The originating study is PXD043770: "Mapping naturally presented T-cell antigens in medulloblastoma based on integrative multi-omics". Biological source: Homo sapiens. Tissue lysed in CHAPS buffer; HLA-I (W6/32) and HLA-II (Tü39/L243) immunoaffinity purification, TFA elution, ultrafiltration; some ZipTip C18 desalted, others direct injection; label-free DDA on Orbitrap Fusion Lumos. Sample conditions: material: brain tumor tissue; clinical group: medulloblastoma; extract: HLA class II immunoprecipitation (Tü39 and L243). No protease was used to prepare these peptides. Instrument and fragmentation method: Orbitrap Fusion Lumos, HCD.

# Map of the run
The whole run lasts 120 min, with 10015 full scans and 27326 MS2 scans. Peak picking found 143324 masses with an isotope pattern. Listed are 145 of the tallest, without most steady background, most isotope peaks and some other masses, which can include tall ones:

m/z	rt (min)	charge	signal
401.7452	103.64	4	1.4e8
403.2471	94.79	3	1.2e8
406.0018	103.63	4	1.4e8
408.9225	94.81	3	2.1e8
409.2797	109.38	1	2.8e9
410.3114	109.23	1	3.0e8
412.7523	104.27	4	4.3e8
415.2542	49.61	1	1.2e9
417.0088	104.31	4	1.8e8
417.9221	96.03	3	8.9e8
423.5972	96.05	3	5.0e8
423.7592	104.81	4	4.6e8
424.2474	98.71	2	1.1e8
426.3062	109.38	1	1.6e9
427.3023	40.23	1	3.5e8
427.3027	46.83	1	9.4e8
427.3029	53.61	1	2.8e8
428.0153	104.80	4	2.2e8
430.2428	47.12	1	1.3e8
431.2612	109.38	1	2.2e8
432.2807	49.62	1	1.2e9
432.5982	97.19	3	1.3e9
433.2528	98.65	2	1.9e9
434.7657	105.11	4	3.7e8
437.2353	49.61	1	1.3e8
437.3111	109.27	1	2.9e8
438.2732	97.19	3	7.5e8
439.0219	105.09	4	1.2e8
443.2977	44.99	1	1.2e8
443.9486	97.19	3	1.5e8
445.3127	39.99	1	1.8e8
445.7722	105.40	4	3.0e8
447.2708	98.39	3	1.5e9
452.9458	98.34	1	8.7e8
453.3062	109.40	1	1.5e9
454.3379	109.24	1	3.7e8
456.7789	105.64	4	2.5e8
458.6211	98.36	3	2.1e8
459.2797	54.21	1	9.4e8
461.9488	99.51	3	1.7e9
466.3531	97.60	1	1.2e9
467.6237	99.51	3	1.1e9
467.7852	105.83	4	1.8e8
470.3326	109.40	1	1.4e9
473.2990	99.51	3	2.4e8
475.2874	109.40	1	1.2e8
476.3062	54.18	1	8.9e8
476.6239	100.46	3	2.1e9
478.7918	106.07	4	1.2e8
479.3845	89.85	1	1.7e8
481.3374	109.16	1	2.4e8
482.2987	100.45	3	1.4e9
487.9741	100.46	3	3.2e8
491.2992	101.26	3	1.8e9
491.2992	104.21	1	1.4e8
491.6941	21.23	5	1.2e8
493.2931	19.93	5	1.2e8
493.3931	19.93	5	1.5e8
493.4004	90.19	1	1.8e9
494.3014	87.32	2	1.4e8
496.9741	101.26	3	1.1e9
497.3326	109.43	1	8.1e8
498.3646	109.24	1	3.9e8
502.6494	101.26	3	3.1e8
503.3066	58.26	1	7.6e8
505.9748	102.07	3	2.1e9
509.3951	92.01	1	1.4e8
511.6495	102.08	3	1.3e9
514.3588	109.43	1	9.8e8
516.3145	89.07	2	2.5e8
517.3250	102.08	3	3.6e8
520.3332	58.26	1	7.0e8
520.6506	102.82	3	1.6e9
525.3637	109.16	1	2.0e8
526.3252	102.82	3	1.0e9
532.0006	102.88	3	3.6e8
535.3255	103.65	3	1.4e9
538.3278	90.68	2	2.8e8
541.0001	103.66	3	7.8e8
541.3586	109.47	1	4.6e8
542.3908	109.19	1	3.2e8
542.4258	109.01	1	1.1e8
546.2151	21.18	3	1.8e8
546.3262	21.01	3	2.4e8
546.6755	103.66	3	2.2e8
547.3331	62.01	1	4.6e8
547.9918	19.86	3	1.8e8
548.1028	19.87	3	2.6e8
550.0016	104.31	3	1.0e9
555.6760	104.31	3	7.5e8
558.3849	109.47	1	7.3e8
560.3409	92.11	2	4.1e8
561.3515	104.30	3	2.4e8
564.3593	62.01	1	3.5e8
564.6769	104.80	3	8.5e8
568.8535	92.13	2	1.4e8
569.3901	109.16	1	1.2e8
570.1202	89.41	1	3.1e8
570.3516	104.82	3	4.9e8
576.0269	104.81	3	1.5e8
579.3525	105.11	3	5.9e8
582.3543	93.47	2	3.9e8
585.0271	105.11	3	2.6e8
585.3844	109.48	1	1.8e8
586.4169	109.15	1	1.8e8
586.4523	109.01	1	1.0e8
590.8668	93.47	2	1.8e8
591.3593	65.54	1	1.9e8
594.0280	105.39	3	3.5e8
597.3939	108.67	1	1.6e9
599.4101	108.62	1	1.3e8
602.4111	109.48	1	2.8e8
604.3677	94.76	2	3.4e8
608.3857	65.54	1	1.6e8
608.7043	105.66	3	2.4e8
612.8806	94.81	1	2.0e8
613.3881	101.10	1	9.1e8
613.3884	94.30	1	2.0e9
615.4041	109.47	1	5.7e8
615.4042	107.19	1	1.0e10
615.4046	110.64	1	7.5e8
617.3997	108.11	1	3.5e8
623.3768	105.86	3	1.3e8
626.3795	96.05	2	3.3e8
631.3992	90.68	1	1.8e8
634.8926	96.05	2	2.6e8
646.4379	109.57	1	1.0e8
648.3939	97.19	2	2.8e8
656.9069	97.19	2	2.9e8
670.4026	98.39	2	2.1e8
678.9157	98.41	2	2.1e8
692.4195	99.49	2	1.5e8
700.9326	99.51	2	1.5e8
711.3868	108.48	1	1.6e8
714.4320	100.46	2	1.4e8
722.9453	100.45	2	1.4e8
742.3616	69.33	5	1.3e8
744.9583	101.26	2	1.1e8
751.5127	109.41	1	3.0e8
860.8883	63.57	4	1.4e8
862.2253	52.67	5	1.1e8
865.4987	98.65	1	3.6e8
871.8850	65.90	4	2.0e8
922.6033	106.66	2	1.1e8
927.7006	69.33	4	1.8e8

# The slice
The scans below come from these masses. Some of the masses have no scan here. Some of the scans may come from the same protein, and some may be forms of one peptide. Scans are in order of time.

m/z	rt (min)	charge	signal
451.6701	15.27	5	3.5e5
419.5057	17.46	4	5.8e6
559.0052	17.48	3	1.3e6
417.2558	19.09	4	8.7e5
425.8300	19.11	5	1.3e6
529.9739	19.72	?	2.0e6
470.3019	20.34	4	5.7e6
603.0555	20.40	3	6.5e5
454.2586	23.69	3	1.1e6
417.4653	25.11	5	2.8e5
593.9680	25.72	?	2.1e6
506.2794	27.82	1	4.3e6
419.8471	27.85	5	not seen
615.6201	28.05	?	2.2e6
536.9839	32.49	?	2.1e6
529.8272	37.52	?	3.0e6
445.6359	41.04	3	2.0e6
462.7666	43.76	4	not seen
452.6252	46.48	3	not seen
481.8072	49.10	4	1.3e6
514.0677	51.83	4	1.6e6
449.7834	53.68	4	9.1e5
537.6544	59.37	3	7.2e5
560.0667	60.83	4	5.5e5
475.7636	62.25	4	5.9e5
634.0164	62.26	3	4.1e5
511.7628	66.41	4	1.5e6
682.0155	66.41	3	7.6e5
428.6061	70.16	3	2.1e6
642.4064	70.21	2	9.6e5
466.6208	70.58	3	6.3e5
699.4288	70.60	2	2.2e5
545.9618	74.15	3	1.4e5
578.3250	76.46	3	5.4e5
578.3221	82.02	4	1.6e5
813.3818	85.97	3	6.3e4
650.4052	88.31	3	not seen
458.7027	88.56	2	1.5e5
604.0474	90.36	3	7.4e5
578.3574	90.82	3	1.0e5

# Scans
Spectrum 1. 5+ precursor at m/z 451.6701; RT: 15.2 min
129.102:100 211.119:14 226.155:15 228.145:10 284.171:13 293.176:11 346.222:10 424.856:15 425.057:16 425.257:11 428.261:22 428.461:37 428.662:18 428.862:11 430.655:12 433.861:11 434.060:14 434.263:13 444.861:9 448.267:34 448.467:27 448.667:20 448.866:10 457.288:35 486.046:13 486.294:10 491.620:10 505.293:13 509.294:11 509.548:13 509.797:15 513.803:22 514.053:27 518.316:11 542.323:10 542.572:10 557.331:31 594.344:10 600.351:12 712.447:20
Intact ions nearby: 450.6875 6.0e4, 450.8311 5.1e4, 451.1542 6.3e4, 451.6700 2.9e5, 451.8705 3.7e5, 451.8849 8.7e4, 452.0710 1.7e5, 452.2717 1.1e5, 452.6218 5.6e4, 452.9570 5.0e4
Potential peptides:
- ARTKQTARKSTGGKAPRKQLA, 60%
From: Histone H3.3 (H3-3A, P84243) (or a close relative), if the peptide is right
Assigned peaks:
b2-NH3 211.119
b2 228.145
b5-H2O++ 284.171
b5++ 293.176
p-NH3^5 448.267
p-NH3^5 isotope 448.467
p-NH3^5 2nd isotope 448.667
p-NH3^5 3rd isotope 448.866
b4 457.288
y16+++ 557.331
y6 712.447

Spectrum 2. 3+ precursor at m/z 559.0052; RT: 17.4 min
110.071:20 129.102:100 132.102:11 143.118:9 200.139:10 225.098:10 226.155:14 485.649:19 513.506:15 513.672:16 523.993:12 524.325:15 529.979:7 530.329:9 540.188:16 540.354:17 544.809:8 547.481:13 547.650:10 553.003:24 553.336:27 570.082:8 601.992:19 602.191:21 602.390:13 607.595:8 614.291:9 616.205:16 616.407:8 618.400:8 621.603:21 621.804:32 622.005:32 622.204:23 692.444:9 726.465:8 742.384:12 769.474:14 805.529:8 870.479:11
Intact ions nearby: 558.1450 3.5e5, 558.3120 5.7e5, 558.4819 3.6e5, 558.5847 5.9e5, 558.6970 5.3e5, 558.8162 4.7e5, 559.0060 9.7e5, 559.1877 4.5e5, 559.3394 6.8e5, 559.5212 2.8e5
Potential peptides:
- HSKIIIIKKGHAKDS, 90%
From: Insulin-like growth factor-binding protein 3 (IGFBP3, P17936)
Assigned peaks:
H immonium 110.071
b2 225.098
p-H2O+++ 553.003
p-H2O+++ isotope 553.336
y6 614.291
b6 692.444
y7 742.384
y14++ 769.474
b7 805.529
y8 870.479

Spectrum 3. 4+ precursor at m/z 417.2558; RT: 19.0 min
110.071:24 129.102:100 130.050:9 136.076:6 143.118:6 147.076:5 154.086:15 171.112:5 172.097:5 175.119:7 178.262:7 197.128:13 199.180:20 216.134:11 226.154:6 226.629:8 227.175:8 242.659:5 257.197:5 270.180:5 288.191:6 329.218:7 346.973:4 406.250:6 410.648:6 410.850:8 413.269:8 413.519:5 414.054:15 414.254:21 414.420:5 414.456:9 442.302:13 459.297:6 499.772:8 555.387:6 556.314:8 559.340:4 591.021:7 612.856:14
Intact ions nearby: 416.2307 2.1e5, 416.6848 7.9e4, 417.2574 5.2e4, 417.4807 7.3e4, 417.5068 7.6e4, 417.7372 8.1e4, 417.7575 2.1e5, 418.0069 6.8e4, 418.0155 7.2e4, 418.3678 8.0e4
Potential peptides:
- SKIIIIKKGHAKDSQ, 90%
From: Insulin-like growth factor-binding protein 3 (IGFBP3, P17936)
Assigned peaks:
H immonium 110.071
y1-NH3 130.050
y1 147.076
b2 216.134
b3 329.218
b4 442.302
y9++ 499.772
b5 555.387
y10++ 556.314
y11++ 612.856

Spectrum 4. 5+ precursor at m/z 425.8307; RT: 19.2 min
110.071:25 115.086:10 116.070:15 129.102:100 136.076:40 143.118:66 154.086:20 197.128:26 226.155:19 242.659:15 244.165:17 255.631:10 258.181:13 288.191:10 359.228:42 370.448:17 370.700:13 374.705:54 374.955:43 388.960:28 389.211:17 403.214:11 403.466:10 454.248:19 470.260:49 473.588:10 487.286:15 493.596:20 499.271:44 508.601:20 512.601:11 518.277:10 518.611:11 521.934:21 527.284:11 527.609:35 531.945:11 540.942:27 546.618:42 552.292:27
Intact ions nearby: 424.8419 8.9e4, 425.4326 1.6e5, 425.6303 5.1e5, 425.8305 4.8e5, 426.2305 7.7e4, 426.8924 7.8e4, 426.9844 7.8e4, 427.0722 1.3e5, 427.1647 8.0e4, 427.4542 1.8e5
Potential peptides:
- KPDSVGDLVIPYNEKPEKP, 90%
From: Regulator of G-protein signaling 5 (RGS5, O15539)
Assigned peaks:
y1 116.070
Y immonium 136.076
b2 226.155
y2 244.165
b5-NH3++ 255.631
y4 470.260
b5 527.284

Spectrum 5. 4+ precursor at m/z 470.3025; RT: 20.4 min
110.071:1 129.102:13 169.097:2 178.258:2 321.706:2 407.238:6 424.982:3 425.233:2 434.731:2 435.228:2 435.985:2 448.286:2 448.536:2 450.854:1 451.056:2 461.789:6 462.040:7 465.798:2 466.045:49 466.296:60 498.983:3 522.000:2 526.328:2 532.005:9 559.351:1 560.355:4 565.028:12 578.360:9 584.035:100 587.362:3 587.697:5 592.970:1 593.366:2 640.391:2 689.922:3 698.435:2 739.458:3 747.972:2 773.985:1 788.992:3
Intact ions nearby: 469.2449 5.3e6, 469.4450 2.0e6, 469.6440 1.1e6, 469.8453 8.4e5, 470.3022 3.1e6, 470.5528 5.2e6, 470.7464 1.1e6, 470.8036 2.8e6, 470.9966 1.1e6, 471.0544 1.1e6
Potential peptides:
- KGVVVVIKRRSGQRKPA, 90%
From: Large ribosomal subunit protein eL28 (RPL28, P46779)
Assigned peaks:
b2-NH3 169.097
p-H2O++++ 465.798
p-NH3++++ 466.045
p-NH3++++ isotope 466.296
y13+++ 498.983
b14+++ 522.000
y14+++ 532.005
y15+++ 565.028
y16+++ 584.035
y11-NH3++ 640.391
y12-NH3++ 689.922
y12++ 698.435
y13-NH3++ 739.458
y13++ 747.972
b14-NH3++ 773.985
y14-NH3++ 788.992

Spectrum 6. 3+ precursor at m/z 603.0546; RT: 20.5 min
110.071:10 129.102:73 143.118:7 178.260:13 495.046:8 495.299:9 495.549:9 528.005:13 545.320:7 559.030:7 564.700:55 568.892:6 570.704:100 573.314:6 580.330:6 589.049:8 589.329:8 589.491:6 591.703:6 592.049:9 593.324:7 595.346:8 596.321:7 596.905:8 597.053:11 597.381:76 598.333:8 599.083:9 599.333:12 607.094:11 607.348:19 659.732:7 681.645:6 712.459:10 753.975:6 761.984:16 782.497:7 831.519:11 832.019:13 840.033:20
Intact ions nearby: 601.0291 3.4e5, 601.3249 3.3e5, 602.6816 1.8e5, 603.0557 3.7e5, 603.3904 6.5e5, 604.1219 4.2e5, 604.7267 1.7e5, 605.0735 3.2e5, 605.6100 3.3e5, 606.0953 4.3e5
Potential peptides:
- KGVVVVIKRRSGQRKP, 90%
From: Large ribosomal subunit protein eL28 (RPL28, P46779)
Assigned peaks:
p-H2O+++ 597.053
p-NH3+++ 597.381
y12++ 712.459
y13++ 761.984
b14++ 782.497
y15-NH3++ 831.519
y15-NH3++ isotope 832.019
y15++ 840.033

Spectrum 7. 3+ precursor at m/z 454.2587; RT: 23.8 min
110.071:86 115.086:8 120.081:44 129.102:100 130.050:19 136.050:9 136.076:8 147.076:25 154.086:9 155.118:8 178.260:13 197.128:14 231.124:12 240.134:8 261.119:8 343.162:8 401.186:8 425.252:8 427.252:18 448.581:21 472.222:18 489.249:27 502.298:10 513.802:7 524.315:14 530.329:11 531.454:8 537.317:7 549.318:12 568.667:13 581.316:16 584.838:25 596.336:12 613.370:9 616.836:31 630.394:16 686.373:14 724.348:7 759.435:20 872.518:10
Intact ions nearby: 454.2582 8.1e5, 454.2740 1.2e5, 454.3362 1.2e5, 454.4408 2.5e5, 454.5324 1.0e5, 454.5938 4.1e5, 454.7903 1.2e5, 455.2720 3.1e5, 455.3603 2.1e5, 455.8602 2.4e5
Potential peptides:
- KAAM(+15.99)ALEKKLNQ, 99%
From: Ferritin light chain (FTL, P02792)
Assigned peaks:
y1-NH3 130.050
y1 147.076
y2 261.119
b4-NH3 401.186
b5-CH4SO 425.252
p-NH3+++ 448.581
b5-NH3 472.222
b5 489.249
y4 502.298
y10-CH4SO++ 549.318
y10++ 581.316
y11-CH4SO++ 584.838
y5-NH3 613.370
y11++ 616.836
y5 630.394
y6 759.435
y7 872.518

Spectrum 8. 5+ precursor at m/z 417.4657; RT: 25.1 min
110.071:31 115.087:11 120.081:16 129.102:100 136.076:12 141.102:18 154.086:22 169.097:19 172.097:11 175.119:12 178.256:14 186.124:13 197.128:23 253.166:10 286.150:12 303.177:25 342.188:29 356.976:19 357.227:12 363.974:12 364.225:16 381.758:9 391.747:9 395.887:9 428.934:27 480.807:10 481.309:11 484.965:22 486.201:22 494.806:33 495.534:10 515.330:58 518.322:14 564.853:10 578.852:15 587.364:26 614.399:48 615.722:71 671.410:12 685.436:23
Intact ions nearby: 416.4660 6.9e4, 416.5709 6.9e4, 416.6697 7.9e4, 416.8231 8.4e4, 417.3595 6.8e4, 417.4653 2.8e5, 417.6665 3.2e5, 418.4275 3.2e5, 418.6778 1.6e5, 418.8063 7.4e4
Potential peptides:
- KGKPELRKKVHPAVVIRQ, 90%
From: Large ribosomal subunit protein uL14 (RPL23, P62829)
Assigned peaks:
H immonium 110.071
b2-NH3 169.097
b2 186.124
y2-NH3 286.150
y2 303.177
y7++ 391.747
y4 515.330
y5 614.399
y6 685.436

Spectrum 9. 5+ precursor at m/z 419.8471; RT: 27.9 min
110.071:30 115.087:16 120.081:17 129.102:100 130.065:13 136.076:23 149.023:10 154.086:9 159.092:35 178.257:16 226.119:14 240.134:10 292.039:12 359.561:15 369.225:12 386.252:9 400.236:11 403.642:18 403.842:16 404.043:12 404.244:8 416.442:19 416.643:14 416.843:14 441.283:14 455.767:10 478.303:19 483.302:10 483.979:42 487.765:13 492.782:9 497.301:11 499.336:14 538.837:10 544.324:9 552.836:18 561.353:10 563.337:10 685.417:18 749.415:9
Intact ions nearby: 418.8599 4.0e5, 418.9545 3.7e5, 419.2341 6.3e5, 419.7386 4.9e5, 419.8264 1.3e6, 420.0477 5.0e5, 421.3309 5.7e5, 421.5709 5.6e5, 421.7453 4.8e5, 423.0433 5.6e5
Potential peptides:
- KKQKQNRPIPQWIRM(+15.99)K, 90%
From: Large ribosomal subunit protein eL39 (RPL39, P62891) (or a close relative)
Assigned peaks:
b2++ 129.102
W immonium 159.092
b6-H2O++ 369.225
y3-CH4SO 386.252
p-NH3^5 416.442
p-NH3^5 isotope 416.643
p-NH3^5 2nd isotope 416.843
y7-CH4SO++ 455.767
y7++ 487.765
y4-CH4SO 499.336
b9-NH3++ 552.836
b9++ 561.353
y4 563.337
y5-CH4SO 685.417
y5 749.415

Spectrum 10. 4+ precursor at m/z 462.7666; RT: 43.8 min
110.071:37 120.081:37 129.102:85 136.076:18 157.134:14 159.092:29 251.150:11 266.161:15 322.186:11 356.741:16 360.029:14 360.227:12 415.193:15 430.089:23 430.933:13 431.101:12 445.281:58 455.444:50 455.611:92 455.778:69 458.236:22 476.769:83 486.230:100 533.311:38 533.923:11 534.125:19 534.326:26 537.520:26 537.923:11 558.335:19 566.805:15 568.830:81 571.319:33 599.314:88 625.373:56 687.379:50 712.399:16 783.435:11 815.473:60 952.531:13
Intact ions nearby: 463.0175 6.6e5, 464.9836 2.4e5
Potential peptides:
- EREAILAIHKEAQRIA, 99%
From: Alpha-actinin-4 (ACTN4, O43707)
Assigned peaks:
H immonium 110.071
int(IH) 251.150
int(HK) 266.161
int(AIH) 322.186
b3 415.193
a4 458.236
y8++ 476.769
b4 486.230
y9++ 533.311
y5 558.335
y10++ 568.830
a5 571.319
b5 599.314
y11++ 625.373
y6 687.379
b6 712.399
b7 783.435
y7 815.473
y8 952.531

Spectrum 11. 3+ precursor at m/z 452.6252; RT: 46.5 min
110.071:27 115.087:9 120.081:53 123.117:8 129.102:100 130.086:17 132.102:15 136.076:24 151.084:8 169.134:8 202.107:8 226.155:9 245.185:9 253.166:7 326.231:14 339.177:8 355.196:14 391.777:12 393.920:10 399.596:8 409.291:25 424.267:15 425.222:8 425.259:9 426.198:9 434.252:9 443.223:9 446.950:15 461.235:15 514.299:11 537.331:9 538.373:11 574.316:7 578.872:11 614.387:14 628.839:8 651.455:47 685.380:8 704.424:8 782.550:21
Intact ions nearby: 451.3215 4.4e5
Potential peptides:
- KASSSLPKKLALL, 99%
From: Leydig cell tumor 10 kDa protein homolog (C19orf53, Q9UNZ5)
Assigned peaks:
y1 132.102
y2 245.185
y7++ 391.777
b5-H2O 443.223
p-NH3+++ 446.950
b5 461.235
int(PKKLA) 538.373
b6 574.316
y11++ 578.872
y12++ 614.387
int(PKKLAL) 651.455
y7 782.550

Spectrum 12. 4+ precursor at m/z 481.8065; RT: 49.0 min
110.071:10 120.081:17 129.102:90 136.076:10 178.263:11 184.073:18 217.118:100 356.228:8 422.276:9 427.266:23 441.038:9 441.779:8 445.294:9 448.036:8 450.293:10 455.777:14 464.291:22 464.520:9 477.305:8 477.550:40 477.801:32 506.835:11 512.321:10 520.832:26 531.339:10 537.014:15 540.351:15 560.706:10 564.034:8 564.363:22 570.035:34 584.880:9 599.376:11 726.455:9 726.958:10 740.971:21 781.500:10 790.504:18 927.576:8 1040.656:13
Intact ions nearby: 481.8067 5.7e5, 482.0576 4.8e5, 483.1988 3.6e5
Potential peptides:
- KKSRLSNLIKLAQKVPT, 99%
From: Vitamin D-binding protein (GC, P02774)
Assigned peaks:
b2++ 129.102
y2 217.118
int(QKV) 356.228
int(AQKV) 427.266
b8-NH3++ 455.777
b8++ 464.291
p-H2O++++ 477.305
p-NH3++++ 477.550
p-NH3++++ isotope 477.801
b9-NH3++ 512.321
b9++ 520.832
b14+++ 537.014
b15+++ 570.035
b10++ 584.880
y16+++ 599.376
b13++ 740.971
b8 927.576
b9 1040.656

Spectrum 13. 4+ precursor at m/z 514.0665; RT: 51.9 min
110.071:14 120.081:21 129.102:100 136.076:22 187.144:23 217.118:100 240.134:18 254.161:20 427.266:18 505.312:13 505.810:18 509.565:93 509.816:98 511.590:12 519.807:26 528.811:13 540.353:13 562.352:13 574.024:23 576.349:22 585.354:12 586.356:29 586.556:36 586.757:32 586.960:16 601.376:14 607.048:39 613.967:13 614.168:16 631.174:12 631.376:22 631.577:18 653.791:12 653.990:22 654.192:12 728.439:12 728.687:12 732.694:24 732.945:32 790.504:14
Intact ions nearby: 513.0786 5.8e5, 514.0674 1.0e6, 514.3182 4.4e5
Against scan 12, the neutral mass is about 129.04 Da heavier. The peaks in common include that scan's y2. Moved by the same mass, divided by the ion's charge: that scan's b8++ to 528.811 (b9++ here), b9++ to 585.354 (b10++ here).
Potential peptides:
- EKKSRLSNLIKLAQKVPT, 60%
From: Vitamin D-binding protein (GC, P02774), if the peptide is right
Assigned peaks:
y2 217.118
b2-H2O 240.134
int(AQKV) 427.266
p-H2O++++ 509.565
p-NH3++++ 509.816
b9-H2O++ 519.807
b9++ 528.811
b10-H2O++ 576.349
b10++ 585.354
b13-NH3++ 732.945

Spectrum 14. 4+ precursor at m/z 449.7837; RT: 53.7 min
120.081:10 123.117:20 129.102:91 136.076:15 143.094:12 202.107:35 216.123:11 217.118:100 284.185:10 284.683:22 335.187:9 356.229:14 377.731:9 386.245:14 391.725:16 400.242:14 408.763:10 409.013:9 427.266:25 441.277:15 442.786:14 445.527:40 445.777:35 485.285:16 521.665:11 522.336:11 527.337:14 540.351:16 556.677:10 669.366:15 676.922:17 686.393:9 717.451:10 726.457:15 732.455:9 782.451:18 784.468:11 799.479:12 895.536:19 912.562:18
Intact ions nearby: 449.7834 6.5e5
Compared with scan 12, this peptide measures about 128.09 Da lighter. The peaks in common include that scan's y2. Moved by the same mass, divided by the ion's charge: scan 12's b8 to 799.479 (b7 here), b8++ to 400.242 (b7++ here), b9 to 912.562 (b8 here), b13++ to 676.922 (b12++ here), b15+++ to 527.337 (b14+++ here).
Potential peptides:
- KSRLSNLIKLAQKVPT, 90%
From: Vitamin D-binding protein (GC, P02774)
Assigned peaks:
y2 217.118
b6-NH3++ 335.187
int(QKV) 356.229
b7-NH3++ 391.725
b7++ 400.242
int(AQKV) 427.266
y8++ 442.786
p-NH3++++ 445.527
p-NH3++++ isotope 445.777
b14+++ 527.337
y15+++ 556.677
b6-NH3 669.366
b12++ 676.922
b6 686.393
b13-NH3++ 732.455
b7-NH3 782.451
b7 799.479
b8-NH3 895.536
b8 912.562

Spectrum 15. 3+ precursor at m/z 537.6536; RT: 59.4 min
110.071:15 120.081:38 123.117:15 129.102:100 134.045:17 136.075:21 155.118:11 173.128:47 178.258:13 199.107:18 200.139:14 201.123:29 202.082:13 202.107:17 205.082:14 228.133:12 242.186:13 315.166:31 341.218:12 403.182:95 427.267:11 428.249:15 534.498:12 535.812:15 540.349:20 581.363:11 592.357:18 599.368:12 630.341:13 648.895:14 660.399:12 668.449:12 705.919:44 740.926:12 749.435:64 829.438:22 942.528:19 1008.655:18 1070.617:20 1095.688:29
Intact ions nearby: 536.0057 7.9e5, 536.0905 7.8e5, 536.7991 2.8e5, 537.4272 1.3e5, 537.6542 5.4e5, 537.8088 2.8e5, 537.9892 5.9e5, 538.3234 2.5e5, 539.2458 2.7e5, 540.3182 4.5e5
Potential peptides:
- LSNLIKLAQKVPTAD, 99%
From: Vitamin D-binding protein (GC, P02774)
Assigned peaks:
y1 134.045
a2 173.128
int(PT) 199.107
int(NL-CO) 200.139
b2 201.123
int(SN) 202.082
y2 205.082
int(NL) 228.133
int(IK) 242.186
b3 315.166
int(NLI) 341.218
y4 403.182
int(AQKV) 427.267
b4 428.249
y10++ 535.812
y11++ 592.357
y6 630.341
y12++ 648.895
y13++ 705.919
y14-NH3++ 740.926
y14++ 749.435
y8 829.438
y9 942.528
y10 1070.617

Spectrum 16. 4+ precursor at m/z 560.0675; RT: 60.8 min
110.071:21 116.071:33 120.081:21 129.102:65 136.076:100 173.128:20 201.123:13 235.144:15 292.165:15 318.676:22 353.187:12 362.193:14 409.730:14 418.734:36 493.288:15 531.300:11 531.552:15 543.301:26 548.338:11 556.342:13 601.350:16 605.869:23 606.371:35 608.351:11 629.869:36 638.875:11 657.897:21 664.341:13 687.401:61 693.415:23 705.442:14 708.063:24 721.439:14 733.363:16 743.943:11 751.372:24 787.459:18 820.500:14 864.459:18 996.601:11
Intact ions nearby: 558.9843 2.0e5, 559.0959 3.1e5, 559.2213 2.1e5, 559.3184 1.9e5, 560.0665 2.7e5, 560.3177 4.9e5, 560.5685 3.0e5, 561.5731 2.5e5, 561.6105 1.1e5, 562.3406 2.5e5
Potential peptides:
- RKESYSIYVYKVLKQVHP, 99%
From: Histone H2B type 1-J (H2BC11, P06899) (or a close relative)
Assigned peaks:
H immonium 110.071
y1 116.071
Y immonium 136.076
int(SI-CO) 173.128
int(SI) 201.123
int(YK) 292.165
int(KQVH) 493.288
y10++ 605.869
y5 608.351
b5 664.341
y11++ 687.401
b17+++ 708.063
y6 721.439
b6-H2O 733.363
y12++ 743.943
b6 751.372
y13++ 787.459
y7 820.500
b7 864.459

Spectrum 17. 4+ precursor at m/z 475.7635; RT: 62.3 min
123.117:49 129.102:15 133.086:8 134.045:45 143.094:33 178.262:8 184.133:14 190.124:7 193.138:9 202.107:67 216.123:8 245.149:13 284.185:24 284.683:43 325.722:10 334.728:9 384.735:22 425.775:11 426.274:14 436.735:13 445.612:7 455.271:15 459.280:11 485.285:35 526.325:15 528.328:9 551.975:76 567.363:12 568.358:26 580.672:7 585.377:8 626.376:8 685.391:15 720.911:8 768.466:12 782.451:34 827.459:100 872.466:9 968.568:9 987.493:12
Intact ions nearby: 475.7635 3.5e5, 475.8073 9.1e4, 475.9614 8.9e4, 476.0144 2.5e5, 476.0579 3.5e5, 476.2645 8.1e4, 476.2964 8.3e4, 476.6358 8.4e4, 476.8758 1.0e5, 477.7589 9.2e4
Potential peptides:
- VRAQLVDMKRLEVDID, 90%
From: Fibrinogen alpha chain (FGA, P02671)
Assigned peaks:
y1 134.045
b5++ 284.683
b4 455.271
b14+++ 551.975
b5 568.358
b7 782.451
b14++ 827.459

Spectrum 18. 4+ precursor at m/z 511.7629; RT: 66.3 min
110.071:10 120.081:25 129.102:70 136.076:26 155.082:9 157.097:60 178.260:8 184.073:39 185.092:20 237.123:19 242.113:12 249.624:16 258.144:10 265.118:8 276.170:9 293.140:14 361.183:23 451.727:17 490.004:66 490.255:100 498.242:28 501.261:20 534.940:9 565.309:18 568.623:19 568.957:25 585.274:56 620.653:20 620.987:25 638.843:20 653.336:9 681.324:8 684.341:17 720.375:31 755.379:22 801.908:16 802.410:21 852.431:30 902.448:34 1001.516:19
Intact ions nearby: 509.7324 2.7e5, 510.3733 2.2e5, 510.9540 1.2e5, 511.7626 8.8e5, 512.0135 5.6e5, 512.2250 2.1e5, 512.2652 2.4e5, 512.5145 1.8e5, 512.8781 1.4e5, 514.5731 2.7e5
Potential peptides:
- SPGVTYYFKVFAVSHGRE, 99%
From: Fibronectin (FN1, P02751)
Assigned peaks:
H immonium 110.071
F immonium 120.081
Y immonium 136.076
int(PG) 155.082
a2 157.097
b2 185.092
int(TY-CO) 237.123
b3 242.113
y4++ 249.624
int(GVT) 258.144
int(TY) 265.118
int(FK) 276.170
y5++ 293.140
y3 361.183
y8++ 451.727
y17++++ 490.004
y17++++ isotope 490.255
y4 498.242
y9++ 501.261
y13+++ 534.940
y10++ 565.309
y14+++ 568.623
y14+++ isotope 568.957
y5 585.274
y16+++ 620.653
y16+++ isotope 620.987
y11++ 638.843
int(PGVTYY) 681.324
y6 684.341
y12++ 720.375
y7 755.379
y13++ 801.908
y13++ isotope 802.410
y14++ 852.431
y8 902.448
y9 1001.516

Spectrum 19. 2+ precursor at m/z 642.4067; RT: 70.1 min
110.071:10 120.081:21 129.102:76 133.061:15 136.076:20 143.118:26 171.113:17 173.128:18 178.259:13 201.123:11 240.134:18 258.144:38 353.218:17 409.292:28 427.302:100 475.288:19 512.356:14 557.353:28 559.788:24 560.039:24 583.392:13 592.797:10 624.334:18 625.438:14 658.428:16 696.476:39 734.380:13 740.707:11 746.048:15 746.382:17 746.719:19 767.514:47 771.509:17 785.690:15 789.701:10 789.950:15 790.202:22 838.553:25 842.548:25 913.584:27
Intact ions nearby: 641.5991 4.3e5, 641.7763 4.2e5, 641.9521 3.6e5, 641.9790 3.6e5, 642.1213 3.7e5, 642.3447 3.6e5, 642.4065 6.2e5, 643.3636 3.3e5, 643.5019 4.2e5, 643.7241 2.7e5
Potential peptides:
- GLSLAALKKALAAG, 90%
From: Histone H1.5 (H1-5, P16401)
Assigned peaks:
a2 143.118
b2 171.113
b3-H2O 240.134
b3 258.144
b4-H2O 353.218
y12++ 557.353
y7 658.428
y8 771.509
y9 842.548
y10 913.584

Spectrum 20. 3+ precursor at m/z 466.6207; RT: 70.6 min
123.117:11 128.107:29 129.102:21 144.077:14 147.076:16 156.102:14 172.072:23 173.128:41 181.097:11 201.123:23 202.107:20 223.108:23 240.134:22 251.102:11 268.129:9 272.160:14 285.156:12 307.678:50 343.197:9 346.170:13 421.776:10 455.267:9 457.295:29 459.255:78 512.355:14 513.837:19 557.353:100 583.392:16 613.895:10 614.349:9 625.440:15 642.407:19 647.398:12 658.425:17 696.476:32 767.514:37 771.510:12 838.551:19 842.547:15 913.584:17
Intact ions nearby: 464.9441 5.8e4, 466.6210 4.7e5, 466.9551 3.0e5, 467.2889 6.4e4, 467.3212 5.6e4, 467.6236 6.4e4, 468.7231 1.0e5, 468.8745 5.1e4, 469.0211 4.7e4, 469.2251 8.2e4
Relative to scan 19, this peptide measures about 114.04 Da heavier. Shared peaks include scan 19's y7, y8, y9, y10 and y12++. Moved by the same mass: scan 19's b2 to 285.156 (b3 here).
Potential peptides:
- NGLSLAALKKALAAG, 99%
From: Histone H1.5 (H1-5, P16401)
Assigned peaks:
a2 144.077
y2 147.076
b2 172.072
b3-NH3 268.129
int(SLA) 272.160
b3 285.156
int(SLAA) 343.197
y9++ 421.776
y10++ 457.295
y11++ 513.837
y12++ 557.353
y13++ 613.895
y14++ 642.407
y7 658.425
y8 771.510
y9 842.547
y10 913.584

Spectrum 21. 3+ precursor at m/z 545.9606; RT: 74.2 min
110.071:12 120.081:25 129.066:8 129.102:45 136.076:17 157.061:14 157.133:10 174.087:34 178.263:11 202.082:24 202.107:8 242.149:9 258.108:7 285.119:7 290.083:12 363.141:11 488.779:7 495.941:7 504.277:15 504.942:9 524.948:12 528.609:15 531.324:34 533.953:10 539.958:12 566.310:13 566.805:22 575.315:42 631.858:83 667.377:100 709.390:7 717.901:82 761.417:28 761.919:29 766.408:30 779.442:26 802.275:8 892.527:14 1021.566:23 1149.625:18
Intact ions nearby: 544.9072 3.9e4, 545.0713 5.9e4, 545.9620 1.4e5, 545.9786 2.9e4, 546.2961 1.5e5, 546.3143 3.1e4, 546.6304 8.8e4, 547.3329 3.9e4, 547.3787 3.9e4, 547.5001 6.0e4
Potential peptides:
- NSTAIQELFKRISE, 99%
From: Tubulin beta-3 chain (TUBB3, Q13509) (or a close relative)
Assigned peaks:
F immonium 120.081
a2 174.087
b2 202.082
int(IQ) 242.149
int(QE) 258.108
b3-H2O 285.119
y4 504.277
p-H2O+++ 539.958
y9-H2O++ 566.310
b10++ 566.805
y9++ 575.315
y10++ 631.858
y11++ 667.377
y12-NH3++ 709.390
y12++ 717.901
y13++ 761.417
y13++ isotope 761.919
y6 779.442
y7 892.527
y8 1021.566
y9 1149.625

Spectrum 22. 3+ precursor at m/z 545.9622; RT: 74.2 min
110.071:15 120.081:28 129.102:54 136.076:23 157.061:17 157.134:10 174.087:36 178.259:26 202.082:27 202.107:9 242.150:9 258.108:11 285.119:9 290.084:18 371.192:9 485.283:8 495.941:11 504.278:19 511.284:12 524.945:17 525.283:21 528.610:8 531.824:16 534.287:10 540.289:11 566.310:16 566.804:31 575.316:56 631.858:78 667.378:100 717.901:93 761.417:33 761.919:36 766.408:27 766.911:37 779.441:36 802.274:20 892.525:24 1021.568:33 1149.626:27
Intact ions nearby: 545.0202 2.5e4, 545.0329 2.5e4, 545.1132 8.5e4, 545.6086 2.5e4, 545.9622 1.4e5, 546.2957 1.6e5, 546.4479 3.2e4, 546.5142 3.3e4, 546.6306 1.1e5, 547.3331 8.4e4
The same precursor as scan 21 and at about the same time. Shared peaks include scan 21's y7, y8, y9, y9++, y10++, y11++, y12++ and y13++.
Potential peptides:
- NSTAIQELFKRISE, 99%
From: Tubulin beta-3 chain (TUBB3, Q13509) (or a close relative)
Assigned peaks:
F immonium 120.081
a2 174.087
b2 202.082
int(IQ) 242.150
int(QE) 258.108
b3-H2O 285.119
int(IQE) 371.192
y4 504.278
y8++ 511.284
p-NH3+++ 540.289
y9-H2O++ 566.310
b10++ 566.804
y9++ 575.316
y10++ 631.858
y11++ 667.378
y12++ 717.901
y13++ 761.417
y13++ isotope 761.919
y6 779.441
y7 892.525
y8 1021.568
y9 1149.626

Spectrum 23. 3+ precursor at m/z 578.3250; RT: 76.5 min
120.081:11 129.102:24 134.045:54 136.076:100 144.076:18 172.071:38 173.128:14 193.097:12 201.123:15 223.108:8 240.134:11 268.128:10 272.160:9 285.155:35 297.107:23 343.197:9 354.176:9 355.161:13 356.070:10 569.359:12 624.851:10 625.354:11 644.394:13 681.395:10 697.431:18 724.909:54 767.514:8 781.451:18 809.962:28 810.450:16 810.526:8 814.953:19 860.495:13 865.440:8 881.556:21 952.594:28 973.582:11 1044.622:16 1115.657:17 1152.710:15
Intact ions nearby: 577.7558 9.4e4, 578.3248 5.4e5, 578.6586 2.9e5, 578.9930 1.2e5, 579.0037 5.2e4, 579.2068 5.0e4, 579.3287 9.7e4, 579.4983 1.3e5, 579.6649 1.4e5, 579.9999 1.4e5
Compared with scan 20, the neutral mass is about 335.11 Da heavier. Shared peaks include that scan's b2 and b3. Shifted by that mass, divided by the ion's charge: that scan's y10++ to 624.851 (y13++ here), y11++ to 681.395 (y14++ here), y12++ to 724.909 (y15++ here), y13++ to 781.451 (y16++ here), y14++ to 809.962 (y17++ here).
Potential peptides:
- NGLSLAALKKALAAGGYD, 90%
From: Histone H1.5 (H1-5, P16401)
Assigned peaks:
y1 134.045
Y immonium 136.076
a2 144.076
b2 172.071
int(LS-CO) 173.128
int(LS) 201.123
b3-NH3 268.128
int(SLA) 272.160
b3 285.155
y2 297.107
int(SLAA) 343.197
b4-H2O 354.176
b4-NH3 355.161
y13++ 624.851
y13++ isotope 625.354
y14++ 681.395
y15++ 724.909
y16++ 781.451
y17++ 809.962
y9 865.440

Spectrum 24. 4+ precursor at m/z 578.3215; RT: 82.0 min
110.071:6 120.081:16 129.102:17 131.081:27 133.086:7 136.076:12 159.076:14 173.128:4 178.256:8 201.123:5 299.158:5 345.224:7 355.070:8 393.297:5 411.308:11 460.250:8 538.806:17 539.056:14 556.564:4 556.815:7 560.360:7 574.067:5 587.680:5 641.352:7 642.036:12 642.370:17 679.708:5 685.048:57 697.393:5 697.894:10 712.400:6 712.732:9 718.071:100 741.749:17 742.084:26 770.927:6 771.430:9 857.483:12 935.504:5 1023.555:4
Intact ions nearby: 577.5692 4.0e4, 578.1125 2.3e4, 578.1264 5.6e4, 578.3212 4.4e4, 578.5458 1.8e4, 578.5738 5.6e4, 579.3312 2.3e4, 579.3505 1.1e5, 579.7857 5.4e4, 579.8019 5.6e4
Potential peptides:
- SAVEYIRALQRLLAEHDAVR, 98%
From: Achaete-scute homolog 2 (ASCL2, Q99929)
Assigned peaks:
H immonium 110.071
a2 131.081
Y immonium 136.076
b2 159.076
y5++ 299.158
y3 345.224
y4 460.250
y18++++ 538.806
y18++++ isotope 539.056
y19++++ 556.564
y19++++ isotope 556.815
p-NH3++++ 574.067
y15+++ 587.680
y16+++ 642.036
y16+++ isotope 642.370
b18+++ 679.708
y17+++ 685.048
y18+++ 718.071
y19+++ 741.749
y19+++ isotope 742.084
b15++ 857.483
y9 1023.555

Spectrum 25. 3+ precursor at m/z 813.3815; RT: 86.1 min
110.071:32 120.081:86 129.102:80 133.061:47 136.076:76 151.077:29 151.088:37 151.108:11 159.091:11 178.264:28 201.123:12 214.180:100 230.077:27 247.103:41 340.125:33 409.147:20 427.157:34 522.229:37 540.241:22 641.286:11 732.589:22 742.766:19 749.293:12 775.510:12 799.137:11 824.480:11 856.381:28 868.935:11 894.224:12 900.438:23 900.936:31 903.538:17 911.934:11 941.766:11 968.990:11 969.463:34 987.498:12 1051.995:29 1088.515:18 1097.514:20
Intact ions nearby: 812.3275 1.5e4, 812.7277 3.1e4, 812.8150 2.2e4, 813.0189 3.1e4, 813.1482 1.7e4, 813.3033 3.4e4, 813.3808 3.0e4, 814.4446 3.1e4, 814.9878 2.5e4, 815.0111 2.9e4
Potential peptides:
- DSHSLTTNIM(+15.99)EILRGDFSSANN, 90%
From: Fibrinogen alpha chain (FGA, P02671)
Assigned peaks:
H immonium 110.071
F immonium 120.081
y1 133.061
int(SL) 201.123
y2-NH3 230.077
y2 247.103
b3 340.125
b4-H2O 409.147
b4 427.157
b5-H2O 522.229
b5 540.241
b6 641.286
b8 856.381
b16++ 900.438
b16++ isotope 900.936
b9 969.463
b19-H2O++ 1051.995

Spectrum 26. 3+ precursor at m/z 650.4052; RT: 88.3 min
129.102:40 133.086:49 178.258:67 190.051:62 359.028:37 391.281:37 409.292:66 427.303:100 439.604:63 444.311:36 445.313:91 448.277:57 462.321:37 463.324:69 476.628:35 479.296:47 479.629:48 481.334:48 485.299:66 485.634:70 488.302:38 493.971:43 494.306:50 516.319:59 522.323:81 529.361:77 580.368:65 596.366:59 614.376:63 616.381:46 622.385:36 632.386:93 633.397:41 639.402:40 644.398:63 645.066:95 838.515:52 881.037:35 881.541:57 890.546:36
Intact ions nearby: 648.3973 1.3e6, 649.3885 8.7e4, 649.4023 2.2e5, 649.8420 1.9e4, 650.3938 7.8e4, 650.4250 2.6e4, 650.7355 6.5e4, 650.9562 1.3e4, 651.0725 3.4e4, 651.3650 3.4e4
Potential peptides: unknown

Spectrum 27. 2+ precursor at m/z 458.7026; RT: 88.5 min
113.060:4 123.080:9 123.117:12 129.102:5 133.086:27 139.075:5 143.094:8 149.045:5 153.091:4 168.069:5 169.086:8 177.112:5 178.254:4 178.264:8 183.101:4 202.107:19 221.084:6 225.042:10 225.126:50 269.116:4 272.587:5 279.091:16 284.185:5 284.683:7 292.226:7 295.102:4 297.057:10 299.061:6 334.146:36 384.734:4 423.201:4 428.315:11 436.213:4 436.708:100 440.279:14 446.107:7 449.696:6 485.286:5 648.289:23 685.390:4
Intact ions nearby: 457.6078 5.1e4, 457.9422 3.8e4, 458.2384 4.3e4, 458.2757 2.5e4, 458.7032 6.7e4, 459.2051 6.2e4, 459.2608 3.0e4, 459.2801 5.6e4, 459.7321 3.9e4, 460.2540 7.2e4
Potential peptides: no peptide assigned

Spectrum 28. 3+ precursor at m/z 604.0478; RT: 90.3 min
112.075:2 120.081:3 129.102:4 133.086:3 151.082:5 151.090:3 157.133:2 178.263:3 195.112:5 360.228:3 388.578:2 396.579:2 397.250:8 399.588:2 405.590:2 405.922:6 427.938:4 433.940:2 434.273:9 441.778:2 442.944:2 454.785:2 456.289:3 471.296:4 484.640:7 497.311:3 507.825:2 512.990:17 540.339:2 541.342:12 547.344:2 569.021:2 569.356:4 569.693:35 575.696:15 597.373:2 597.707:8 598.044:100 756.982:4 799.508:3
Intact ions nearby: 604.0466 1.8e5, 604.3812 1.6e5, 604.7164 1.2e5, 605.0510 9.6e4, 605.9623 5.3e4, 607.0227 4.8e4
Potential peptides: no confident match

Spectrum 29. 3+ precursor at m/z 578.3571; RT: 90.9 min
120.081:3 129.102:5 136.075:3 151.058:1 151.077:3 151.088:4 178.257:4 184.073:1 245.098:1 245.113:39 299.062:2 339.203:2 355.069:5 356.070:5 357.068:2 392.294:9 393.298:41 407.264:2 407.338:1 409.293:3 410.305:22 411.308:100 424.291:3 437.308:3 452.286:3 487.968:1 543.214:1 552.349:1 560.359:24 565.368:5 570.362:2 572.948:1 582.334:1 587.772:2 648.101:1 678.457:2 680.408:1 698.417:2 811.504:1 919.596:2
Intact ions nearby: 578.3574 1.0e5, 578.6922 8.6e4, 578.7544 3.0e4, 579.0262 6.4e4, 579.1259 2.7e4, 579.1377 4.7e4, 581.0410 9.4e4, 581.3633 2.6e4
Potential peptides:
- LGPALLLLQKQLSLPE, 90%
From: Matrix metalloproteinase-9 (MMP9, P14780)
Assigned peaks:
y2 245.113
b4 339.203
a5 424.291
b5 452.286
b6 565.368
b7 678.457
b9 919.596

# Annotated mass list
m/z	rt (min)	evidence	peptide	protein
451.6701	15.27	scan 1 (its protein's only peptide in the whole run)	ARTKQTARKSTGGKAPRKQLA (uncertain)	H3-3A (or a close relative), if the peptide is right (rests on one peptide)
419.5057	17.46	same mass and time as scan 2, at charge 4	HSKIIIIKKGHAKDS	IGFBP3
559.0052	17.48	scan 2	HSKIIIIKKGHAKDS	IGFBP3
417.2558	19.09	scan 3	SKIIIIKKGHAKDSQ	IGFBP3
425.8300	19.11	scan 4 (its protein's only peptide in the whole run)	KPDSVGDLVIPYNEKPEKP	RGS5 (rests on one peptide)
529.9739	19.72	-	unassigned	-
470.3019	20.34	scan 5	KGVVVVIKRRSGQRKPA	RPL28
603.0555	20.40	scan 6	KGVVVVIKRRSGQRKP	RPL28
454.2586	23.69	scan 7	KAAM(+15.99)ALEKKLNQ	FTL
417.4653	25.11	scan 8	KGKPELRKKVHPAVVIRQ	RPL23
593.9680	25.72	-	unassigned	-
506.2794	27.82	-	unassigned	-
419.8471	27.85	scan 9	KKQKQNRPIPQWIRM(+15.99)K	RPL39 (or a close relative)
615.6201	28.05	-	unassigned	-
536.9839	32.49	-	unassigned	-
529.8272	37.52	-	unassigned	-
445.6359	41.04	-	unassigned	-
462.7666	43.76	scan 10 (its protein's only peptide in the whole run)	EREAILAIHKEAQRIA	ACTN4 (rests on one peptide)
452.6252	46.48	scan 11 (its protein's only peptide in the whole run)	KASSSLPKKLALL	C19orf53 (rests on one peptide)
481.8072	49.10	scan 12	KKSRLSNLIKLAQKVPT	GC
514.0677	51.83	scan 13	EKKSRLSNLIKLAQKVPT (uncertain)	GC, if the peptide is right
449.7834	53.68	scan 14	KSRLSNLIKLAQKVPT	GC
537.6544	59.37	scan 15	LSNLIKLAQKVPTAD	GC
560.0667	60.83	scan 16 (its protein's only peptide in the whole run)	RKESYSIYVYKVLKQVHP	H2BC11 (or a close relative) (rests on one peptide)
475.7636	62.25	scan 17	VRAQLVDMKRLEVDID	FGA
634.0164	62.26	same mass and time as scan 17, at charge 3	VRAQLVDMKRLEVDID	FGA
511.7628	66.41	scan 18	SPGVTYYFKVFAVSHGRE	FN1
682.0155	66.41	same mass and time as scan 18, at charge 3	SPGVTYYFKVFAVSHGRE	FN1
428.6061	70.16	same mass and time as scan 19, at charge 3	GLSLAALKKALAAG	H1-5
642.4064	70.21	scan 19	GLSLAALKKALAAG	H1-5
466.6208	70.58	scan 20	NGLSLAALKKALAAG	H1-5
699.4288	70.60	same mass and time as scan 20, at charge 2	NGLSLAALKKALAAG	H1-5
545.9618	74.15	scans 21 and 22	NSTAIQELFKRISE	TUBB3 (or a close relative)
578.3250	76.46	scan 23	NGLSLAALKKALAAGGYD	H1-5
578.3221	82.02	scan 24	SAVEYIRALQRLLAEHDAVR	ASCL2
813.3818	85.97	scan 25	DSHSLTTNIM(+15.99)EILRGDFSSANN	FGA
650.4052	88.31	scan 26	unassigned	-
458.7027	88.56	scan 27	unassigned	-
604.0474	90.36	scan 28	unassigned	-
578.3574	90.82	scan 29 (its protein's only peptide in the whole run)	LGPALLLLQKQLSLPE	MMP9 (rests on one peptide)

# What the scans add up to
- Scans 2 and 3: 2 peptides of Insulin-like growth factor-binding protein 3 (IGFBP3, P17936). These scans cover residues 169-184 of its 291 residues.
- Scans 5 and 6: 2 peptides of Large ribosomal subunit protein eL28 (RPL28, P46779). These scans cover residues 58-74 of its 137 residues.
- Scans 12, 14 and 15: 3 peptides of Vitamin D-binding protein (GC, P02774). These scans cover residues 229-247 of its 474 residues. Scan 13 may belong here too.
- Scans 17 and 25: 2 peptides of Fibrinogen alpha chain (FGA, P02671). These scans cover residues 101-122 and 159-174 of its 866 residues.
- Scans 19, 20 and 23: 3 peptides of Histone H1.5 (H1-5, P16401). These scans cover residues 58-75 of its 226 residues.